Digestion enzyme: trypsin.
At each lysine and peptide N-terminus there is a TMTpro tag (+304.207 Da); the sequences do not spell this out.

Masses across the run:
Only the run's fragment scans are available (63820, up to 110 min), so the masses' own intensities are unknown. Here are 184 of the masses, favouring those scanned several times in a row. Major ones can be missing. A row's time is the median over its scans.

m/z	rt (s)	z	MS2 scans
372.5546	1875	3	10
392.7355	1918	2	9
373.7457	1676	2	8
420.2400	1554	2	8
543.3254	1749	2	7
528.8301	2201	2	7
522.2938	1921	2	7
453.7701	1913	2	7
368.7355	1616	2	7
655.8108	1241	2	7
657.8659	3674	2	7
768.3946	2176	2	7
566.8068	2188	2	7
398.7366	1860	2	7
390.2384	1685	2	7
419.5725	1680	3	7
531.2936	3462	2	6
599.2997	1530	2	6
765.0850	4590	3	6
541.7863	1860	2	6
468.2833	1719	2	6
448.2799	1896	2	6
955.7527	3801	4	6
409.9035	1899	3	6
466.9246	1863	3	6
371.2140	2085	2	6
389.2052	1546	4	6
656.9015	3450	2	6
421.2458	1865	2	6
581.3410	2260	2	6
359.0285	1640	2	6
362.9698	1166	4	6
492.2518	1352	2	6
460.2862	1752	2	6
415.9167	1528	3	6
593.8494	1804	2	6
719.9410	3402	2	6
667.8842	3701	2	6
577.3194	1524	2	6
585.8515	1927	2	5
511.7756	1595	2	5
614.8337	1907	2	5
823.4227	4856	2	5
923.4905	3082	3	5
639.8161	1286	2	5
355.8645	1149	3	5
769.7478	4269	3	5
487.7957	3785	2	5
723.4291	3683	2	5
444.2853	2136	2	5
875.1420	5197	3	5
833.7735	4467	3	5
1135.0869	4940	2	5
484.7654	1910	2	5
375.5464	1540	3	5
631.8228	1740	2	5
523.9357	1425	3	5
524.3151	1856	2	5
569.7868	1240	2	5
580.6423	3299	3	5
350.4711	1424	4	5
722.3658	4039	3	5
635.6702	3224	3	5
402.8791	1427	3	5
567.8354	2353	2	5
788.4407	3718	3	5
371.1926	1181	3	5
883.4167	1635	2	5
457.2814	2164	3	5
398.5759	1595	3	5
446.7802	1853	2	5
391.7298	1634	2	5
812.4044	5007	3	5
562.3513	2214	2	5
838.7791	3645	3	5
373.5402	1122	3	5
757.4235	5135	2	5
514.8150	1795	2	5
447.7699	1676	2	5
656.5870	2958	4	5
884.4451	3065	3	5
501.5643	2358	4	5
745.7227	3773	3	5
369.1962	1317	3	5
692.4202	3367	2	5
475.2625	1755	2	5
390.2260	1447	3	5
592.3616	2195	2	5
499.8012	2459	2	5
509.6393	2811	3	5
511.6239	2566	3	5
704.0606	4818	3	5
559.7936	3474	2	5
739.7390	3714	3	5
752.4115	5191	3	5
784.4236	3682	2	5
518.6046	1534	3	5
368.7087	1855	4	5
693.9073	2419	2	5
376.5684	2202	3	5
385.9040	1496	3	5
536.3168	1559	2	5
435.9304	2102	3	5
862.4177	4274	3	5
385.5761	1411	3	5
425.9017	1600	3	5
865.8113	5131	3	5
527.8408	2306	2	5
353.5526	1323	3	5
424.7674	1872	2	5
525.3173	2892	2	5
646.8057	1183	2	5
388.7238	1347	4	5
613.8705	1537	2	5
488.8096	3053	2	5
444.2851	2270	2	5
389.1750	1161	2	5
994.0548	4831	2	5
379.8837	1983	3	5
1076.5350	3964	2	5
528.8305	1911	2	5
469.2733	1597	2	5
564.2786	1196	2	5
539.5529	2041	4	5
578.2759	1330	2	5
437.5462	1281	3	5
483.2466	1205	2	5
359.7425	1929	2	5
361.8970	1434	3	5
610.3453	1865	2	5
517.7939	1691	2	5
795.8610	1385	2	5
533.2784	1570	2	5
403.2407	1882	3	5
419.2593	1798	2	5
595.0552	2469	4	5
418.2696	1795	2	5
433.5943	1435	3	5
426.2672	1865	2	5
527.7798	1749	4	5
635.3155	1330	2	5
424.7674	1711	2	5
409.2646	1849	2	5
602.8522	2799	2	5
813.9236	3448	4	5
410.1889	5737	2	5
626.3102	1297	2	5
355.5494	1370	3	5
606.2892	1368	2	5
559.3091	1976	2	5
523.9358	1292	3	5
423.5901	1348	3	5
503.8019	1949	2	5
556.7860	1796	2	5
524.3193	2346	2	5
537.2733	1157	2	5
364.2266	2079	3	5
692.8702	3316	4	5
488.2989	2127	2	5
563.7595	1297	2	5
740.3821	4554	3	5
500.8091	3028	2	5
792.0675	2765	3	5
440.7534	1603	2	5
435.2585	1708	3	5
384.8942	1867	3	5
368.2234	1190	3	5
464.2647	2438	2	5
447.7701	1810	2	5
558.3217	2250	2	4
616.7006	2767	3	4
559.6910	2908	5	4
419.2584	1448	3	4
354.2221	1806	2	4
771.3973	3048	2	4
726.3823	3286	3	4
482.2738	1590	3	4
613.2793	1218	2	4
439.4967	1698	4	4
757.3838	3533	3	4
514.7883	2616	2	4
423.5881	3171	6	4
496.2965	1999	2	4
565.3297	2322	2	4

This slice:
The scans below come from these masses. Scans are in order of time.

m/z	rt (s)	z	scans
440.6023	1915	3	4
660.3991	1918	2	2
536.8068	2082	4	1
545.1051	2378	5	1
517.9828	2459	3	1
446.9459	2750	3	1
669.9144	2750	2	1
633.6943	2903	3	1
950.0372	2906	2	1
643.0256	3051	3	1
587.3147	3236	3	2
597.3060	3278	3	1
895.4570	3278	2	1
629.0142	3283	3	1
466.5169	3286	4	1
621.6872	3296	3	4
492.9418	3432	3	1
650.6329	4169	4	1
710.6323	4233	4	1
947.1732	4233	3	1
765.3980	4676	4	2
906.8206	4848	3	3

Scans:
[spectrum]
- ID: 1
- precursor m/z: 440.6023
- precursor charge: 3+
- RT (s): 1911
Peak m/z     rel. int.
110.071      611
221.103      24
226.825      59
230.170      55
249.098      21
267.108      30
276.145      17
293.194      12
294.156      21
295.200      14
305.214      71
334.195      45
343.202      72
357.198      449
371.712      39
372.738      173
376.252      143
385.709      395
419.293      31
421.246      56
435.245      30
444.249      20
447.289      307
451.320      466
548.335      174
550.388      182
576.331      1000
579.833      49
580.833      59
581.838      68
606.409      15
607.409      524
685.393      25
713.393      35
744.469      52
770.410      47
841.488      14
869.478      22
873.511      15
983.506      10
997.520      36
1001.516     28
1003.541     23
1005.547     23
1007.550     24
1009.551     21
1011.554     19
Labelled peaks:
451.32: y1+ +K
550.39: y2+ +V
607.41: y3+ +G
744.47: y4+ +H
372.74: y4++
873.51: y5+ +E
376.25: b1+ +A
447.29: b2+ +A
576.33: b3+ +E
713.39: b4+ +H
357.20: b4++
770.41: b5+ +G
385.71: b5++
869.48: b6+ +V
435.25: b6++
419.29: a2+
548.34: a3+
685.39: a4+
841.49: a6+
249.10: internal-EH-H2O
267.11: internal-EH
294.16: internal-HGV
110.07: Imm-H
305.21: whole tag
ID: AAEHGVK
Confidence: 99%
Not ruled out: none in contention

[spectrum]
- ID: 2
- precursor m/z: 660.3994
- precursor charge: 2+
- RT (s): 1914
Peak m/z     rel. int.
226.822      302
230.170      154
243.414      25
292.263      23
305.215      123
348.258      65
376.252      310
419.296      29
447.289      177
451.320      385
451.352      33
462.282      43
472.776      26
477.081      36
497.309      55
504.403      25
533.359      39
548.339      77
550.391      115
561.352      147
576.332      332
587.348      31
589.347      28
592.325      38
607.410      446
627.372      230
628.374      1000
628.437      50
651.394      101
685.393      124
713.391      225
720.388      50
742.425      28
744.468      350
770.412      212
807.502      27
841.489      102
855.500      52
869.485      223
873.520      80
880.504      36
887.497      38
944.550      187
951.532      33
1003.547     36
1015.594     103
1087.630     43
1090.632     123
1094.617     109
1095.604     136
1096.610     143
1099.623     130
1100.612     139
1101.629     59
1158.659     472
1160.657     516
The same neutral mass as scan 1, at another charge and at about the same time. The peaks in common include scan 1's b4+, b5+, b6+, y1+, y2+, y3+, y4+ and y5+.
Labelled peaks:
451.32: y1+ +K
550.39: y2+ +V
607.41: y3+ +G
744.47: y4+ +H
873.52: y5+ +E
944.55: y6+ +A
472.78: y6++
376.25: b1+ +A
447.29: b2+ +A
576.33: b3+ +E
713.39: b4+ +H
770.41: b5+ +G
869.49: b6+ +V
533.36: y2-NH3+
855.50: y5-H2O+
348.26: a1+
419.30: a2+
548.34: a3+
685.39: a4+
841.49: a6+
651.39: precursor-H2O++
305.22: whole tag
ID: AAEHGVK
Confidence: 99%
Not ruled out: none in contention

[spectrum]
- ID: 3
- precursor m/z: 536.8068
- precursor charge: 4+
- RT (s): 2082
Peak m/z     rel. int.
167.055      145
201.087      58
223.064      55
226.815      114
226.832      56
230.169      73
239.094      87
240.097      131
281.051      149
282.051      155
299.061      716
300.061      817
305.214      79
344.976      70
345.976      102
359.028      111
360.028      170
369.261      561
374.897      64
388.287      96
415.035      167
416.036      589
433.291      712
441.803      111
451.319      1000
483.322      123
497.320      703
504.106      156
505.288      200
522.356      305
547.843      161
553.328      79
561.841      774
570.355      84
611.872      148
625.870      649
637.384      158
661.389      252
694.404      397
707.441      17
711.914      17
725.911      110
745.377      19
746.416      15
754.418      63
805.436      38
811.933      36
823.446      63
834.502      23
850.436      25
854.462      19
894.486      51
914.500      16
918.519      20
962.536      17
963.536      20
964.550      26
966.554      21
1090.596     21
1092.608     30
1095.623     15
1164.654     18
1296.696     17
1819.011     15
Labelled peaks:
451.32: y1+ +K
522.36: y2+ +A
637.38: y3+ +N[Deamidated]
694.40: y4+ +G
823.45: y5+ +E
894.49: y6+ +A
369.26: b1++ +K
433.29: b2++ +Q
497.32: b3++ +Q
561.84: b4++ +E
625.87: b5++ +Q
661.39: b6++ +A
725.91: b7++ +E
754.42: b8++ +G
811.93: b9++ +N[Deamidated]
805.44: y5-H2O+
553.33: b4-NH3++
201.09: internal-AE
305.21: whole tag
ID: KQQEQAEGN[Deamidated]AK
Confidence: 99%
Not ruled out: none in contention

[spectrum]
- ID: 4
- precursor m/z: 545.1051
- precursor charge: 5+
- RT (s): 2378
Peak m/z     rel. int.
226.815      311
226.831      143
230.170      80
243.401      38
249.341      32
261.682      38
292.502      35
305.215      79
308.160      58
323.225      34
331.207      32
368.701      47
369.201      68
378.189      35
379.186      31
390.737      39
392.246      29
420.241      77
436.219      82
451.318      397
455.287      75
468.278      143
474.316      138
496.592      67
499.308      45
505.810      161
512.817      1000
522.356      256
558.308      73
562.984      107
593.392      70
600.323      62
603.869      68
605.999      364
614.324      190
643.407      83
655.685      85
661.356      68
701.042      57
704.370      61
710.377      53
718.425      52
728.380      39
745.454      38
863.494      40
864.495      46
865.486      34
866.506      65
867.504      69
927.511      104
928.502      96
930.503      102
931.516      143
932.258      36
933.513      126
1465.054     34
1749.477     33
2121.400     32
Labelled peaks:
451.32: y1+ +K
522.36: y2+ +A
261.68: y2++
593.39: y3+ +A
455.29: b3++ +GDK
505.81: b4++ +T
603.87: b6++ +PV
718.43: b8++ +TQ
562.98: b10+++ +HN
606.00: b11+++ +E
710.38: b14+++ +PSE
305.22: whole tag
ID: GDKTPVTQHNEPSEAAK
Confidence: 98%
Not ruled out: none in contention

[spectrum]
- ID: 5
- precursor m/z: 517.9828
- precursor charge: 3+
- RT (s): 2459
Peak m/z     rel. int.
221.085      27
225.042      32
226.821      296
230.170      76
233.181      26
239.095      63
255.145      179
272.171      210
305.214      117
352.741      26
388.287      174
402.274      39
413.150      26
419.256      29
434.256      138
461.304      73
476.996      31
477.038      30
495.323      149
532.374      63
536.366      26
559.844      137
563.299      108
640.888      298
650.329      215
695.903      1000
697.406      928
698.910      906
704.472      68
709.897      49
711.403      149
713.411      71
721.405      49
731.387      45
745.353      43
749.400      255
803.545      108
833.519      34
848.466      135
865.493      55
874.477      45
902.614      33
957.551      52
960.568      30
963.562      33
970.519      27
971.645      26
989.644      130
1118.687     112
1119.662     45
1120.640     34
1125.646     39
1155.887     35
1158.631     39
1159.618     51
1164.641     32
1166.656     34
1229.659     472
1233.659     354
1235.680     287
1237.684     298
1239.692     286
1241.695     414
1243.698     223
Labelled peaks:
272.17: y2+ +PR
704.47: y3+ +K
352.74: y3++
803.55: y4+ +V
402.27: y4++
902.61: y5+ +V
989.64: y6+ +S
495.32: y6++
1118.69: y7+ +E
559.84: y7++
434.26: b1+ +E
563.30: b2+ +E
650.33: b3+ +S
749.40: b4+ +V
848.47: b5+ +V
640.89: b6++ +K
255.15: y2-NH3+
731.39: b4-H2O+
721.41: a4+
305.21: whole tag
ID: EESVVKPR
Confidence: 99%
Not ruled out: none in contention

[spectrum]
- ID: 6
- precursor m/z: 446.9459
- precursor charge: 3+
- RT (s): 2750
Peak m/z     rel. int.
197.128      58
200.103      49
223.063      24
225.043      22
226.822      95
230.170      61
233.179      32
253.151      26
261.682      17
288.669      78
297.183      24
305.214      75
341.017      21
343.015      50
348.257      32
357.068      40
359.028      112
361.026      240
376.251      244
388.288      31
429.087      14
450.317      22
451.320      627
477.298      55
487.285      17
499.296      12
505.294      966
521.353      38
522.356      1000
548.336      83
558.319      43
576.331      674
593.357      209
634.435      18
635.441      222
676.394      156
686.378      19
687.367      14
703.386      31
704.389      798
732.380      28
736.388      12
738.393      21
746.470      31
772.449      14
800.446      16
Labelled peaks:
451.32: y1+ +K
522.36: y2+ +A
261.68: y2++
635.44: y3+ +I
376.25: b1+ +A
505.29: b2+ +E
576.33: b3+ +A
704.39: b4+ +Q
746.47: y4-NH3+
487.29: b2-H2O+
558.32: b3-H2O+
686.38: b4-H2O+
687.37: b4-NH3+
800.45: b5-NH3+
348.26: a1+
477.30: a2+
548.34: a3+
676.39: a4+
200.10: internal-AQ
305.21: whole tag
ID: AEAQIAK
Confidence: 98%
Not ruled out: none in contention

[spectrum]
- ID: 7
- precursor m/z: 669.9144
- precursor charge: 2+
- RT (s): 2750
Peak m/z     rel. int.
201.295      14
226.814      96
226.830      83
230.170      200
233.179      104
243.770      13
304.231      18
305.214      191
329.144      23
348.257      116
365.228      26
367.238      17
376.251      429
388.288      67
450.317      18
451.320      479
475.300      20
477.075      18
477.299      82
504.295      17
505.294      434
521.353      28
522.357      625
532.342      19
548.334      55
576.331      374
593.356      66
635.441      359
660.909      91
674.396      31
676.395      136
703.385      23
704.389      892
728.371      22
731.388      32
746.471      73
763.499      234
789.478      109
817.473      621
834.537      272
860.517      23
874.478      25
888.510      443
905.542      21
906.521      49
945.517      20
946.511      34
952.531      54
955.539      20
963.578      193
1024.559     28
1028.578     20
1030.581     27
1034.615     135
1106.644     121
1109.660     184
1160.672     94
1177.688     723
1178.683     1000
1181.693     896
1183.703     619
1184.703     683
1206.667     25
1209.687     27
The same neutral mass as scan 6, in a different charge state and at about the same time. The peaks in common include that scan's b1+, b2+, b3+, b4+, y1+, y2+ and y3+.
Labelled peaks:
451.32: y1+ +K
522.36: y2+ +A
635.44: y3+ +I
763.50: y4+ +Q
834.54: y5+ +A
963.58: y6+ +E
376.25: b1+ +A
505.29: b2+ +E
576.33: b3+ +A
704.39: b4+ +Q
817.47: b5+ +I
888.51: b6+ +A
746.47: y4-NH3+
348.26: a1+
477.30: a2+
548.33: a3+
676.40: a4+
789.48: a5+
860.52: a6+
660.91: precursor-H2O++
329.14: internal-EAQ
305.21: whole tag
ID: AEAQIAK
Confidence: 99%
Not ruled out: none in contention

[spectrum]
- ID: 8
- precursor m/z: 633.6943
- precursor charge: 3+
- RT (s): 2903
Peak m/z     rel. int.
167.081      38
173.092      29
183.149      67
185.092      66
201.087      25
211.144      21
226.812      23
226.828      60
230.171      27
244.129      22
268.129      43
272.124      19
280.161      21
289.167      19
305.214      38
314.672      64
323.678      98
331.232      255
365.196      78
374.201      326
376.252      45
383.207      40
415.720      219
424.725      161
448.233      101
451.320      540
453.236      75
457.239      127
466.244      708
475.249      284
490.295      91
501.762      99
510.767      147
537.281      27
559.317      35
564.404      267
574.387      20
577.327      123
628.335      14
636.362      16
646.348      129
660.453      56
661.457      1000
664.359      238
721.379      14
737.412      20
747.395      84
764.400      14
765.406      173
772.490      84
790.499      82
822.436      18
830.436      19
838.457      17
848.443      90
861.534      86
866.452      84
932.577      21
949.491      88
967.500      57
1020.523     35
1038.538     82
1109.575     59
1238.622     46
Labelled peaks:
451.32: y1+ +K
564.40: y2+ +L
661.46: y3+ +P
331.23: y3++
790.50: y4+ +E
861.53: y5+ +A
932.58: y6+ +A
376.25: b1+ +A
490.30: b2+ +N
577.33: b3+ +S
664.36: b4+ +S
765.41: b5+ +T
866.45: b6+ +T
967.50: b7+ +T
1038.54: b8+ +A
1109.58: b9+ +A
1238.62: b10+ +E
772.49: y4-H2O+
559.32: b3-H2O+
646.35: b4-H2O+
747.40: b5-H2O+
848.44: b6-H2O+
949.49: b7-H2O+
1020.52: b8-H2O+
636.36: a4+
737.41: a5+
838.46: a6+
173.09: internal-TA
183.15: internal-PL-CO
201.09: internal-AE
211.14: internal-PL
244.13: internal-TAA
272.12: internal-AAE
305.21: whole tag
ID: ANSSTTTAAEPLK
Confidence: 99%
Not ruled out: none in contention

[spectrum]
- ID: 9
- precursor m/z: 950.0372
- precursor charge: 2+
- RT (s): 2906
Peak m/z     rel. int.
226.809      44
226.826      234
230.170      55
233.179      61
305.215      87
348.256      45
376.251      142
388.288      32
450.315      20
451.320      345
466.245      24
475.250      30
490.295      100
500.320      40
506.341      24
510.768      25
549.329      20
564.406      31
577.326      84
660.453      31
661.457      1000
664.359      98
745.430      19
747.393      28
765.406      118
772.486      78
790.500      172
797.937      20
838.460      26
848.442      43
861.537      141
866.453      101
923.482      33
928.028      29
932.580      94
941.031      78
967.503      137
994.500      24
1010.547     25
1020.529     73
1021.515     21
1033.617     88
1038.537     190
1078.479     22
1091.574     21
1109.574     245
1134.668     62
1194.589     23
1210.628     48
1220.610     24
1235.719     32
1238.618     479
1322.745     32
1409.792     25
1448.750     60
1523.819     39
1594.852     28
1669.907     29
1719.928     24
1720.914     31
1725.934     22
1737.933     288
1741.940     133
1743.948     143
The same neutral mass as scan 8, at another charge and at about the same time. Shared peaks include scan 8's b9+, b10+, y1+, y2+, y3+, y4+, y5+ and y6+.
Labelled peaks:
451.32: y1+ +K
564.41: y2+ +L
661.46: y3+ +P
790.50: y4+ +E
861.54: y5+ +A
932.58: y6+ +A
1033.62: y7+ +T
1134.67: y8+ +T
1235.72: y9+ +T
1322.75: y10+ +S
1409.79: y11+ +S
1523.82: y12+ +N
376.25: b1+ +A
490.30: b2+ +N
577.33: b3+ +S
664.36: b4+ +S
765.41: b5+ +T
866.45: b6+ +T
967.50: b7+ +T
1038.54: b8+ +A
1109.57: b9+ +A
1238.62: b10+ +E
1448.75: b12+ +PL
772.49: y4-H2O+
747.39: b5-H2O+
848.44: b6-H2O+
1020.53: b8-H2O+
1021.52: b8-NH3+
1091.57: b9-H2O+
1220.61: b10-H2O+
348.26: a1+
549.33: a3+
838.46: a6+
1010.55: a8+
1210.63: a10+
941.03: precursor-H2O++
305.22: whole tag
ID: ANSSTTTAAEPLK
Confidence: 99%
Not ruled out: none in contention

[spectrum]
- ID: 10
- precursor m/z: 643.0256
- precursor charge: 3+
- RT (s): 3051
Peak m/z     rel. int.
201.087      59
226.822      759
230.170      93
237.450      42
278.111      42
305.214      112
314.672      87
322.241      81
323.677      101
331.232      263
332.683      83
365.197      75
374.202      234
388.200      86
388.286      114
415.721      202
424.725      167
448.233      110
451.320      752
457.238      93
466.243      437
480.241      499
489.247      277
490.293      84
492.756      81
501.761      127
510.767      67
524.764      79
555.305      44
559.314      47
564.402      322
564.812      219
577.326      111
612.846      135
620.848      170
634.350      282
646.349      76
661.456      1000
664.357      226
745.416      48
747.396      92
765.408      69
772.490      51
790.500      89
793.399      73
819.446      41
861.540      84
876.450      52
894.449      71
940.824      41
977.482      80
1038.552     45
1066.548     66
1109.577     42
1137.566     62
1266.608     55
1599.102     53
Relative to scan 8, the neutral mass is about 27.99 Da heavier. The peaks in common include scan 8's b4+, b5+, y1+, y2+, y3+, y3++, y4+ and y5+. Moved by the same mass: that scan's b6+ to 894.45, b8+ to 1066.55, b9+ to 1137.57, b10+ to 1266.61.
Labelled peaks:
451.32: y1+ +K
564.40: y2+ +L
661.46: y3+ +P
331.23: y3++
790.50: y4+ +E
861.54: y5+ +A
490.29: b2+ +AN
577.33: b3+ +S
664.36: b4+ +S
765.41: b5+ +T
894.45: b6+ +T[Formyl]
1066.55: b8+ +TA
1137.57: b9+ +A
1266.61: b10+ +E
772.49: y4-H2O+
559.31: b3-H2O+
646.35: b4-H2O+
747.40: b5-H2O+
876.45: b6-H2O+
977.48: b7-H2O+
1109.58: a9+
201.09: internal-AE
305.21: whole tag
ID: ANSSTT[Formyl]TAAEPLK
Confidence: 80%
Not ruled out: ANSST[Formyl]TTAAEPLK, probability 5%
These differ only in where the modification sits.

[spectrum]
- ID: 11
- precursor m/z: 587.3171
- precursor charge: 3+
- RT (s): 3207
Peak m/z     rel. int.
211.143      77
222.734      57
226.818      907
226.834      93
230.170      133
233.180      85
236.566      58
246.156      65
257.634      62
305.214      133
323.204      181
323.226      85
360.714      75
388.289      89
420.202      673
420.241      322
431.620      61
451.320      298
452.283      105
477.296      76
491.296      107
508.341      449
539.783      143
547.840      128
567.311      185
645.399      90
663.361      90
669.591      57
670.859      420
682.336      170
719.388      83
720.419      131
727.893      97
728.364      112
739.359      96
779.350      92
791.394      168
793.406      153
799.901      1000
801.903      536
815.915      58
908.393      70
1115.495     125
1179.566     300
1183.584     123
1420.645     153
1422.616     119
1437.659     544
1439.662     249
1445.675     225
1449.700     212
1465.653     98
Labelled peaks:
420.20: y3+ +NMR
779.35: y6+ +LMD
908.39: y7+ +E
420.24: b1+ +N[Deamidated]
491.30: b3++ +KE
547.84: b4++ +L
727.89: b7++ +MDN
793.41: b8++ +M
719.39: b7-NH3++
305.21: whole tag
ID: N[Deamidated]KELMDNMR
Confidence: 99%
Not ruled out: none in contention

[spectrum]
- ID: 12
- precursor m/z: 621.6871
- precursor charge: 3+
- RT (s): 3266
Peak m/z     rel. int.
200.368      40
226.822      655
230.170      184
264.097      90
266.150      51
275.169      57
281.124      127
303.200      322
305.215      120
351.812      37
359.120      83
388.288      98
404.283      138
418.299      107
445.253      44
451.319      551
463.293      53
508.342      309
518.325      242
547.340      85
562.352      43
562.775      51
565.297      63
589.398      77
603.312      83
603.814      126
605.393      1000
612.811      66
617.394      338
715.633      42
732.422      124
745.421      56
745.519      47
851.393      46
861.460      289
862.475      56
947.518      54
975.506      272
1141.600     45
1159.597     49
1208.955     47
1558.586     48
Labelled peaks:
451.32: y1+ +K
508.34: y2+ +G
605.39: y3+ +P
303.20: y3++
404.28: b1+ +V
518.33: b2+ +N
617.39: b3+ +V
732.42: b4+ +D
861.46: b5+ +E
975.51: b6+ +N
1159.60: b8+ +PS
589.40: a3+
947.52: a6+
359.12: internal-DEN
305.22: whole tag
ID: VNVDENPSVPGK
Confidence: 99%
Not ruled out: none in contention

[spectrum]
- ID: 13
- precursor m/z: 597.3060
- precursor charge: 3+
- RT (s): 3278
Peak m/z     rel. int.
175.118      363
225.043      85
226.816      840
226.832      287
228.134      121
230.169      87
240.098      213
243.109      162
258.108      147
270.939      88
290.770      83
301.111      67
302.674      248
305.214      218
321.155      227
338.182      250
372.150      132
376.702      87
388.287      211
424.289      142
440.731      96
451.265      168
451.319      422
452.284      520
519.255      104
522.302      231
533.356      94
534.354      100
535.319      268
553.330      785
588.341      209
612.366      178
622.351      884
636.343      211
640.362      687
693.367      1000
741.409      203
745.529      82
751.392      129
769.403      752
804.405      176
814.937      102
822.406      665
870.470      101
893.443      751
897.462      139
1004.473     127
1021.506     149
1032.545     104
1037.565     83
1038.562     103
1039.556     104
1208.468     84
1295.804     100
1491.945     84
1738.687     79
Labelled peaks:
175.12: y1+ +R
338.18: y2+ +Y
451.27: y3+ +I
522.30: y4+ +A
636.34: y5+ +N
693.37: y6+ +G
822.41: y7+ +E
893.44: y8+ +A
1021.51: y9+ +Q
452.28: b1+ +F
553.33: b2+ +T
640.36: b3+ +S
769.40: b4+ +E
897.46: b5+ +Q
321.16: y2-NH3+
804.41: y7-H2O+
1004.47: y9-NH3+
535.32: b2-H2O+
622.35: b3-H2O+
751.39: b4-H2O+
424.29: a1+
612.37: a3+
741.41: a4+
240.10: internal-EQ-H2O
243.11: internal-GNA
258.11: internal-EQ
301.11: internal-EGN
372.15: internal-AEGN
305.21: whole tag
ID: FTSEQAEGNAIYR
Confidence: 99%
Not ruled out: none in contention

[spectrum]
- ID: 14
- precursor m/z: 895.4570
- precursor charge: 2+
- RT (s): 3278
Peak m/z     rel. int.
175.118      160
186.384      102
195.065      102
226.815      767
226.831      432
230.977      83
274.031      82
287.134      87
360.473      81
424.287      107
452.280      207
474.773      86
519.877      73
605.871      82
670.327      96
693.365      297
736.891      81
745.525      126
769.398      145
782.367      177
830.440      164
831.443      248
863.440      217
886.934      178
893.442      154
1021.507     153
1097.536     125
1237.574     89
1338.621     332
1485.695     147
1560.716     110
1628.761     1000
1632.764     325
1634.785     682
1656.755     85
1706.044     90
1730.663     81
Same neutral mass as scan 13, in a different charge state and at about the same time. The peaks in common include scan 13's b1+, b4+, y1+, y6+, y8+ and y9+.
Labelled peaks:
175.12: y1+ +R
693.37: y6+
893.44: y8+ +AE
1021.51: y9+ +Q
1237.57: y11+ +SE
1338.62: y12+ +T
452.28: b1+ +F
769.40: b4+ +TSE
1097.54: b7+ +QAE
424.29: a1+
886.93: precursor-NH3++
ID: FTSEQAEGNAIYR
Confidence: 99%
Not ruled out: none in contention

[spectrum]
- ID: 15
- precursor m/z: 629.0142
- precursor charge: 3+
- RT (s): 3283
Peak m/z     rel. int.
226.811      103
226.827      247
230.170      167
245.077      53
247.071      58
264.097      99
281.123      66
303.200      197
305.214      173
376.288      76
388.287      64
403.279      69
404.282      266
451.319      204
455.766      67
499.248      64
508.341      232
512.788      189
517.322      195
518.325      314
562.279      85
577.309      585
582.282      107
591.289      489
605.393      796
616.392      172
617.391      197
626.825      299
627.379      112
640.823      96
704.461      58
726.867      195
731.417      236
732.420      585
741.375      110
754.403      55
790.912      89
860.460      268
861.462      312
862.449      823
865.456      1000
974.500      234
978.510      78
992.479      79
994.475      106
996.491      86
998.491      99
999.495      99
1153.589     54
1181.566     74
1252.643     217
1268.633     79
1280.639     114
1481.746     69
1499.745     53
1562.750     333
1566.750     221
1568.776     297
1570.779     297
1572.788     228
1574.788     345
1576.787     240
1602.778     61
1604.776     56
Labelled peaks: none made
ID: unidentified

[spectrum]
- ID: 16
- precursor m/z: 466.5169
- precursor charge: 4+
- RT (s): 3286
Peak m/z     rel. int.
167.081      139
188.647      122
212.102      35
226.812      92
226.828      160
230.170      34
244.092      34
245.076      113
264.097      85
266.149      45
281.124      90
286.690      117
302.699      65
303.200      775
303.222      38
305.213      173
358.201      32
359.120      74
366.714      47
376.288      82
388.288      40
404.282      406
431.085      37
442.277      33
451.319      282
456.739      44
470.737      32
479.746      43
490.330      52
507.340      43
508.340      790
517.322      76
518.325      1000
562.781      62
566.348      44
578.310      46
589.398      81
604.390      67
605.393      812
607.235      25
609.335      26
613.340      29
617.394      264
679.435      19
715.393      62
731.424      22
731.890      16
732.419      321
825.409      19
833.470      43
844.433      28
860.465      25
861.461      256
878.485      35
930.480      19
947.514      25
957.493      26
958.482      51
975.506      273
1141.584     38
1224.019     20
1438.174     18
The same neutral mass as scan 12, at another charge and at about the same time. Recurring here: scan 12's b3+, b4+, b5+, b6+, y1+, y2+, y3+ and y3++.
Labelled peaks:
451.32: y1+ +K
508.34: y2+ +G
605.39: y3+ +P
303.20: y3++
404.28: b1+ +V
518.33: b2+ +N
617.39: b3+ +V
732.42: b4+ +D
861.46: b5+ +E
975.51: b6+ +N
715.39: b4-NH3+
844.43: b5-NH3+
957.49: b6-H2O+
958.48: b6-NH3+
1141.58: b8-H2O+
376.29: a1+
490.33: a2+
589.40: a3+
833.47: a5+
947.51: a6+
212.10: internal-NP
244.09: internal-EN
245.08: internal-DE
359.12: internal-DEN
305.21: whole tag
ID: VNVDENPSVPGK
Confidence: 99%
Not ruled out: none in contention

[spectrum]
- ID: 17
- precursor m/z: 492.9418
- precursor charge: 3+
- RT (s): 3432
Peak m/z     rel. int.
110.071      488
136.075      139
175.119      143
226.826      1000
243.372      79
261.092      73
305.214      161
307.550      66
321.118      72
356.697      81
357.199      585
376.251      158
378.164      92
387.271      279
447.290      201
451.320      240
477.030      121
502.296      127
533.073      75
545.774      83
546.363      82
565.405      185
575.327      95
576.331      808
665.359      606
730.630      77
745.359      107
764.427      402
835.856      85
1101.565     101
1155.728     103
Labelled peaks:
175.12: y1+ +R
387.27: y3+ +VL
502.30: y4+ +N[Deamidated]
665.36: y5+ +Y
764.43: y6+ +V
1101.57: y9+ +AEH
376.25: b1+ +A
447.29: b2+ +A
576.33: b3+ +E
357.20: b4++ +H
545.77: b7++ +VYN[Deamidated]
378.16: internal-VYN[Deamidated]
110.07: Imm-H
136.08: Imm-Y
305.21: whole tag
ID: AAEHVYN[Deamidated]VLR
Confidence: 99%
Not ruled out: none in contention

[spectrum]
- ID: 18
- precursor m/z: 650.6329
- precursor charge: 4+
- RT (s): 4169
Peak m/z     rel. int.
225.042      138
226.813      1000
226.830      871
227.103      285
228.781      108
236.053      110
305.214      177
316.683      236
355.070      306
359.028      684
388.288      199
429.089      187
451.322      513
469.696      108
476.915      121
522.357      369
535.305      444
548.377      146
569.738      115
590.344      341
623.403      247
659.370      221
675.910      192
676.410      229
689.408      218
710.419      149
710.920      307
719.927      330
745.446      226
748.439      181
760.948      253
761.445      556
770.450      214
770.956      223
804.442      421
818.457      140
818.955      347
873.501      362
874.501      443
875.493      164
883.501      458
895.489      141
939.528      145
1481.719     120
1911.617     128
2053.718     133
Labelled peaks:
451.32: y1+ +K
522.36: y2+ +A
623.40: y3+ +T
590.34: b3+ +DGL
689.41: b4+ +V
804.44: b5+ +D
818.96: b10++
875.49: b11++ +I
939.53: b12++ +Q
305.21: whole tag
ID: DGLVDVDEKGIQVTAK
Confidence: 99%
Not ruled out: none in contention

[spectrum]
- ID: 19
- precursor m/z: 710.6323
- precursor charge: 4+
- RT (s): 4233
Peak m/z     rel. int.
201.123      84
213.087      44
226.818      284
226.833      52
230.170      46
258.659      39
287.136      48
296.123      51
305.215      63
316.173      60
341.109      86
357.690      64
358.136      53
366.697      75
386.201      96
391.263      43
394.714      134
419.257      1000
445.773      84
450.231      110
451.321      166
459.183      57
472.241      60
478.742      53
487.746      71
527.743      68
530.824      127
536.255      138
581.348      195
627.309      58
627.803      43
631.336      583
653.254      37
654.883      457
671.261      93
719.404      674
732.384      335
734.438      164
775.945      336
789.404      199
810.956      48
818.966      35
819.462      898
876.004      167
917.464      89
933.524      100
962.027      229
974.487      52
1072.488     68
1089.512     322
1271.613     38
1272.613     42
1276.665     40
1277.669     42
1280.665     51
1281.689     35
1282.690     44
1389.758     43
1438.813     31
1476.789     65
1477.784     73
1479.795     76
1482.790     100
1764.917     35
Labelled peaks:
451.32: y1+ +K
734.44: y4+ +PGE
445.77: y5++ +R
530.82: y7++ +GL
581.35: y8++ +T
654.88: y9++ +F
719.40: y10++ +E
775.95: y11++ +I
819.46: y12++ +S
876.00: y13++ +I
933.52: y14++ +D
962.03: y15++ +G
419.26: b1+ +N
631.34: b3+ +PD
732.38: b4+ +T
789.40: b5+ +G
917.46: b6+ +Q
974.49: b7+ +G
1089.51: b8+ +D
810.96: y12-NH3++
1072.49: b8-NH3+
1271.61: b10-H2O+
1272.61: b10-NH3+
391.26: a1+
201.12: internal-IS
213.09: internal-PD
287.14: internal-TGQ
358.14: internal-GQGD
305.22: whole tag
ID: NPDTGQGDISIEFTGLRPGEK
Confidence: 99%
Not ruled out: none in contention

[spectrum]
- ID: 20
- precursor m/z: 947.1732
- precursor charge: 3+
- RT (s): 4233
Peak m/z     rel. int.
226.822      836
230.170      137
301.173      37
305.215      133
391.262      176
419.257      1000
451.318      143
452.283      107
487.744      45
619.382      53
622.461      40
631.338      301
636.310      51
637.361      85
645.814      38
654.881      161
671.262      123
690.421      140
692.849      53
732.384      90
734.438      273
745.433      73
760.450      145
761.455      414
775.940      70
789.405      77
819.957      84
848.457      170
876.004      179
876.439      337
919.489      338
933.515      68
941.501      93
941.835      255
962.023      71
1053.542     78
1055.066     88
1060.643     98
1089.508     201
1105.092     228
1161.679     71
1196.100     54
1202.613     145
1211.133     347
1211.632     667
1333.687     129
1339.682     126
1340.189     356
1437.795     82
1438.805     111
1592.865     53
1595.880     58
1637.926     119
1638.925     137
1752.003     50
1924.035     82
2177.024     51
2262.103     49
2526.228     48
Same neutral mass as scan 19, at another charge and at about the same time. Recurring here: scan 19's b8+, y1+, y4+, y9++, y11++, y13++, y14++ and y15++.
Labelled peaks:
451.32: y1+ +K
734.44: y4+ +PGE
1060.64: y7+ +GLR
1161.68: y8+ +T
654.88: y9++ +F
1437.80: y10+ +E
775.94: y11++ +I
1637.93: y12+ +S
876.00: y13++ +I
933.52: y14++ +D
962.02: y15++ +G
1105.09: y18++ +TGQ
1211.13: y20++ +PD
419.26: b1+ +N
631.34: b3+ +PD
732.38: b4+ +T
789.41: b5+ +G
1089.51: b8+ +QGD
1202.61: b9+ +I
1053.54: b17++
619.38: y3-H2O+
391.26: a1+
941.50: precursor-NH3+++
305.22: whole tag
941.84: precursor-NH3+++ isotope
1211.63: y20++ isotope
1438.81: y10+ isotope
1638.93: y12+ isotope
ID: NPDTGQGDISIEFTGLRPGEK
Confidence: 99%
Not ruled out: none in contention

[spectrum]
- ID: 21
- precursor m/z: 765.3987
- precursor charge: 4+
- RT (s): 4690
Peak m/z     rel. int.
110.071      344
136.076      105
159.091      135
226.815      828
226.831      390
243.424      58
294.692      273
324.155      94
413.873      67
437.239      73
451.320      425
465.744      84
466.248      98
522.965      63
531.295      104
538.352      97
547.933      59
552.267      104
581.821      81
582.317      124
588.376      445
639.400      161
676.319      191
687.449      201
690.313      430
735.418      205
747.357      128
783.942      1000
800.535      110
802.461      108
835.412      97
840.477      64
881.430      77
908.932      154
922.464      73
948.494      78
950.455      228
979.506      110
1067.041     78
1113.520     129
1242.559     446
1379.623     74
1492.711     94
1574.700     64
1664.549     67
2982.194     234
Labelled peaks:
451.32: y1+ +K
588.38: y2+ +H
294.69: y2++
687.45: y3+ +V
800.54: y4+ +L
735.42: y10++
783.94: y11++ +P
522.97: y11+++
840.48: y12++ +L
950.46: b5+
1113.52: b6+ +Y
1242.56: b7+ +E
1379.62: b8+ +H
690.31: b8++
1492.71: b9+ +L
747.36: b4-NH3+
922.46: a5+
324.16: internal-PPE
437.24: internal-LPPE
552.27: internal-PPEID
110.07: Imm-H
136.08: Imm-Y
159.09: Imm-W
ID: NDTEWYEHLPPEIDSQLVHK
Confidence: 99%
Not ruled out: none in contention

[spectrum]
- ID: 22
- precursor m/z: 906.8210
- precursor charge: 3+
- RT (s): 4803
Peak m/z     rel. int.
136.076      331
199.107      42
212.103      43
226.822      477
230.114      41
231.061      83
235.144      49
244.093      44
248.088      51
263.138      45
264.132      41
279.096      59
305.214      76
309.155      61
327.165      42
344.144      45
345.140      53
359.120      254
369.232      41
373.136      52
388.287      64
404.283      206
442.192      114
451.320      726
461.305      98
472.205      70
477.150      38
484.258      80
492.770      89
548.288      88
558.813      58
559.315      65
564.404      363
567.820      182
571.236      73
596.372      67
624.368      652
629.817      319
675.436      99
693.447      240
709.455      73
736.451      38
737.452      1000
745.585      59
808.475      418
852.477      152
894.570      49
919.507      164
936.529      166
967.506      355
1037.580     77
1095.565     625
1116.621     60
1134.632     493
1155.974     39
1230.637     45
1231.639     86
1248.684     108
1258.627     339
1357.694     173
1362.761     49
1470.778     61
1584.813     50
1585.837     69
Labelled peaks:
451.32: y1+ +K
564.40: y2+ +L
693.45: y3+ +E
808.48: y4+ +D
936.53: y5+ +Q
1037.58: y6+ +T
1134.63: y7+ +P
567.82: y7++
1248.68: y8+ +N
404.28: b1+ +V
461.31: b2+ +G
624.37: b3+ +Y
737.45: b4+ +I
852.48: b5+ +N[Deamidated]
967.51: b6+ +D
1095.57: b7+ +Q
1258.63: b8+ +Y
1357.69: b9+ +V
1470.78: b10+ +L
1584.81: b11+ +N
675.44: y3-H2O+
919.51: y5-NH3+
1116.62: y7-H2O+
558.81: y7-H2O++
1231.64: y8-NH3+
596.37: a3+
709.46: a4+
1230.64: a8+
199.11: internal-PT
212.10: internal-NP
230.11: internal-TQ
231.06: internal-N[Deamidated]D
235.14: internal-YV-CO
244.09: internal-DQ
263.14: internal-YV
309.16: internal-PTQ-H2O
327.17: internal-PTQ
344.14: internal-IN[Deamidated]D
345.14: internal-TQD
359.12: internal-N[Deamidated]DQ
373.14: internal-QDE
442.19: internal-PTQD
472.21: internal-IN[Deamidated]DQ
571.24: internal-PTQDE
136.08: Imm-Y
305.21: whole tag
559.32: y7-H2O++ isotope
ID: VGYIN[Deamidated]DQYVLNPTQDELK
Confidence: 99%
Not ruled out: none in contention

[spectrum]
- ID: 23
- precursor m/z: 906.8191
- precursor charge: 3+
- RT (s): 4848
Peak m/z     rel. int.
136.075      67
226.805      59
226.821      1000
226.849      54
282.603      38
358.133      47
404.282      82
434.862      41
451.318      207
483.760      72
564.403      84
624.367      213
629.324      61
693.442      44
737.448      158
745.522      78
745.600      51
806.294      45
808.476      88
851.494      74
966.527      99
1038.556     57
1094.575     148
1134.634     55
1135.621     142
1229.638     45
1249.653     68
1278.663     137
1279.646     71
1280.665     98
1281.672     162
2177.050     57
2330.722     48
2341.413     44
The same precursor as scan 22. A modification may sit on another residue here, which would move the fragments between the two sites. Shared peaks include scan 22's b1+, b3+, b4+, y1+, y2+, y3+ and y4+.
Labelled peaks:
451.32: y1+ +K
564.40: y2+ +L
693.44: y3+ +E
808.48: y4+ +D
1038.56: y6+ +TQ[Deamidated]
1135.62: y7+ +P
1249.65: y8+ +N
404.28: b1+ +V
624.37: b3+ +GY
737.45: b4+ +I
851.49: b5+ +N
966.53: b6+ +D
1094.58: b7+ +Q
358.13: internal-NDQ
136.08: Imm-Y
ID: VGYINDQYVLNPTQ[Deamidated]DELK
Confidence: 80%
Not ruled out: VGYINDQYVLN[Deamidated]PTQDELK, probability 15%
These differ only in where the modification sits.

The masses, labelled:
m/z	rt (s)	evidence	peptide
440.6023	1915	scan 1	AAEHGVK
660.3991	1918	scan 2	AAEHGVK
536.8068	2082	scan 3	KQQEQAEGN[Deamidated]AK
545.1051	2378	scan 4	GDKTPVTQHNEPSEAAK
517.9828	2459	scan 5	EESVVKPR
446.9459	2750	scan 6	AEAQIAK
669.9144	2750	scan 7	AEAQIAK
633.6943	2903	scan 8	ANSSTTTAAEPLK
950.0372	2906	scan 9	ANSSTTTAAEPLK
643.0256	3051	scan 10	ANSSTT[Formyl]TAAEPLK (site uncertain)
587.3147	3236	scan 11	N[Deamidated]KELMDNMR
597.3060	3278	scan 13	FTSEQAEGNAIYR
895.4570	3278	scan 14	FTSEQAEGNAIYR
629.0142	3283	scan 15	unassigned
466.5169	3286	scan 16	VNVDENPSVPGK
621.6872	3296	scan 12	VNVDENPSVPGK
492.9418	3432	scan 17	AAEHVYN[Deamidated]VLR
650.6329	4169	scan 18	DGLVDVDEKGIQVTAK
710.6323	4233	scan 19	NPDTGQGDISIEFTGLRPGEK
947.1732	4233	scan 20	NPDTGQGDISIEFTGLRPGEK
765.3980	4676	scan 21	NDTEWYEHLPPEIDSQLVHK
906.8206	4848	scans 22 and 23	VGYIN[Deamidated]DQYVLNPTQDELK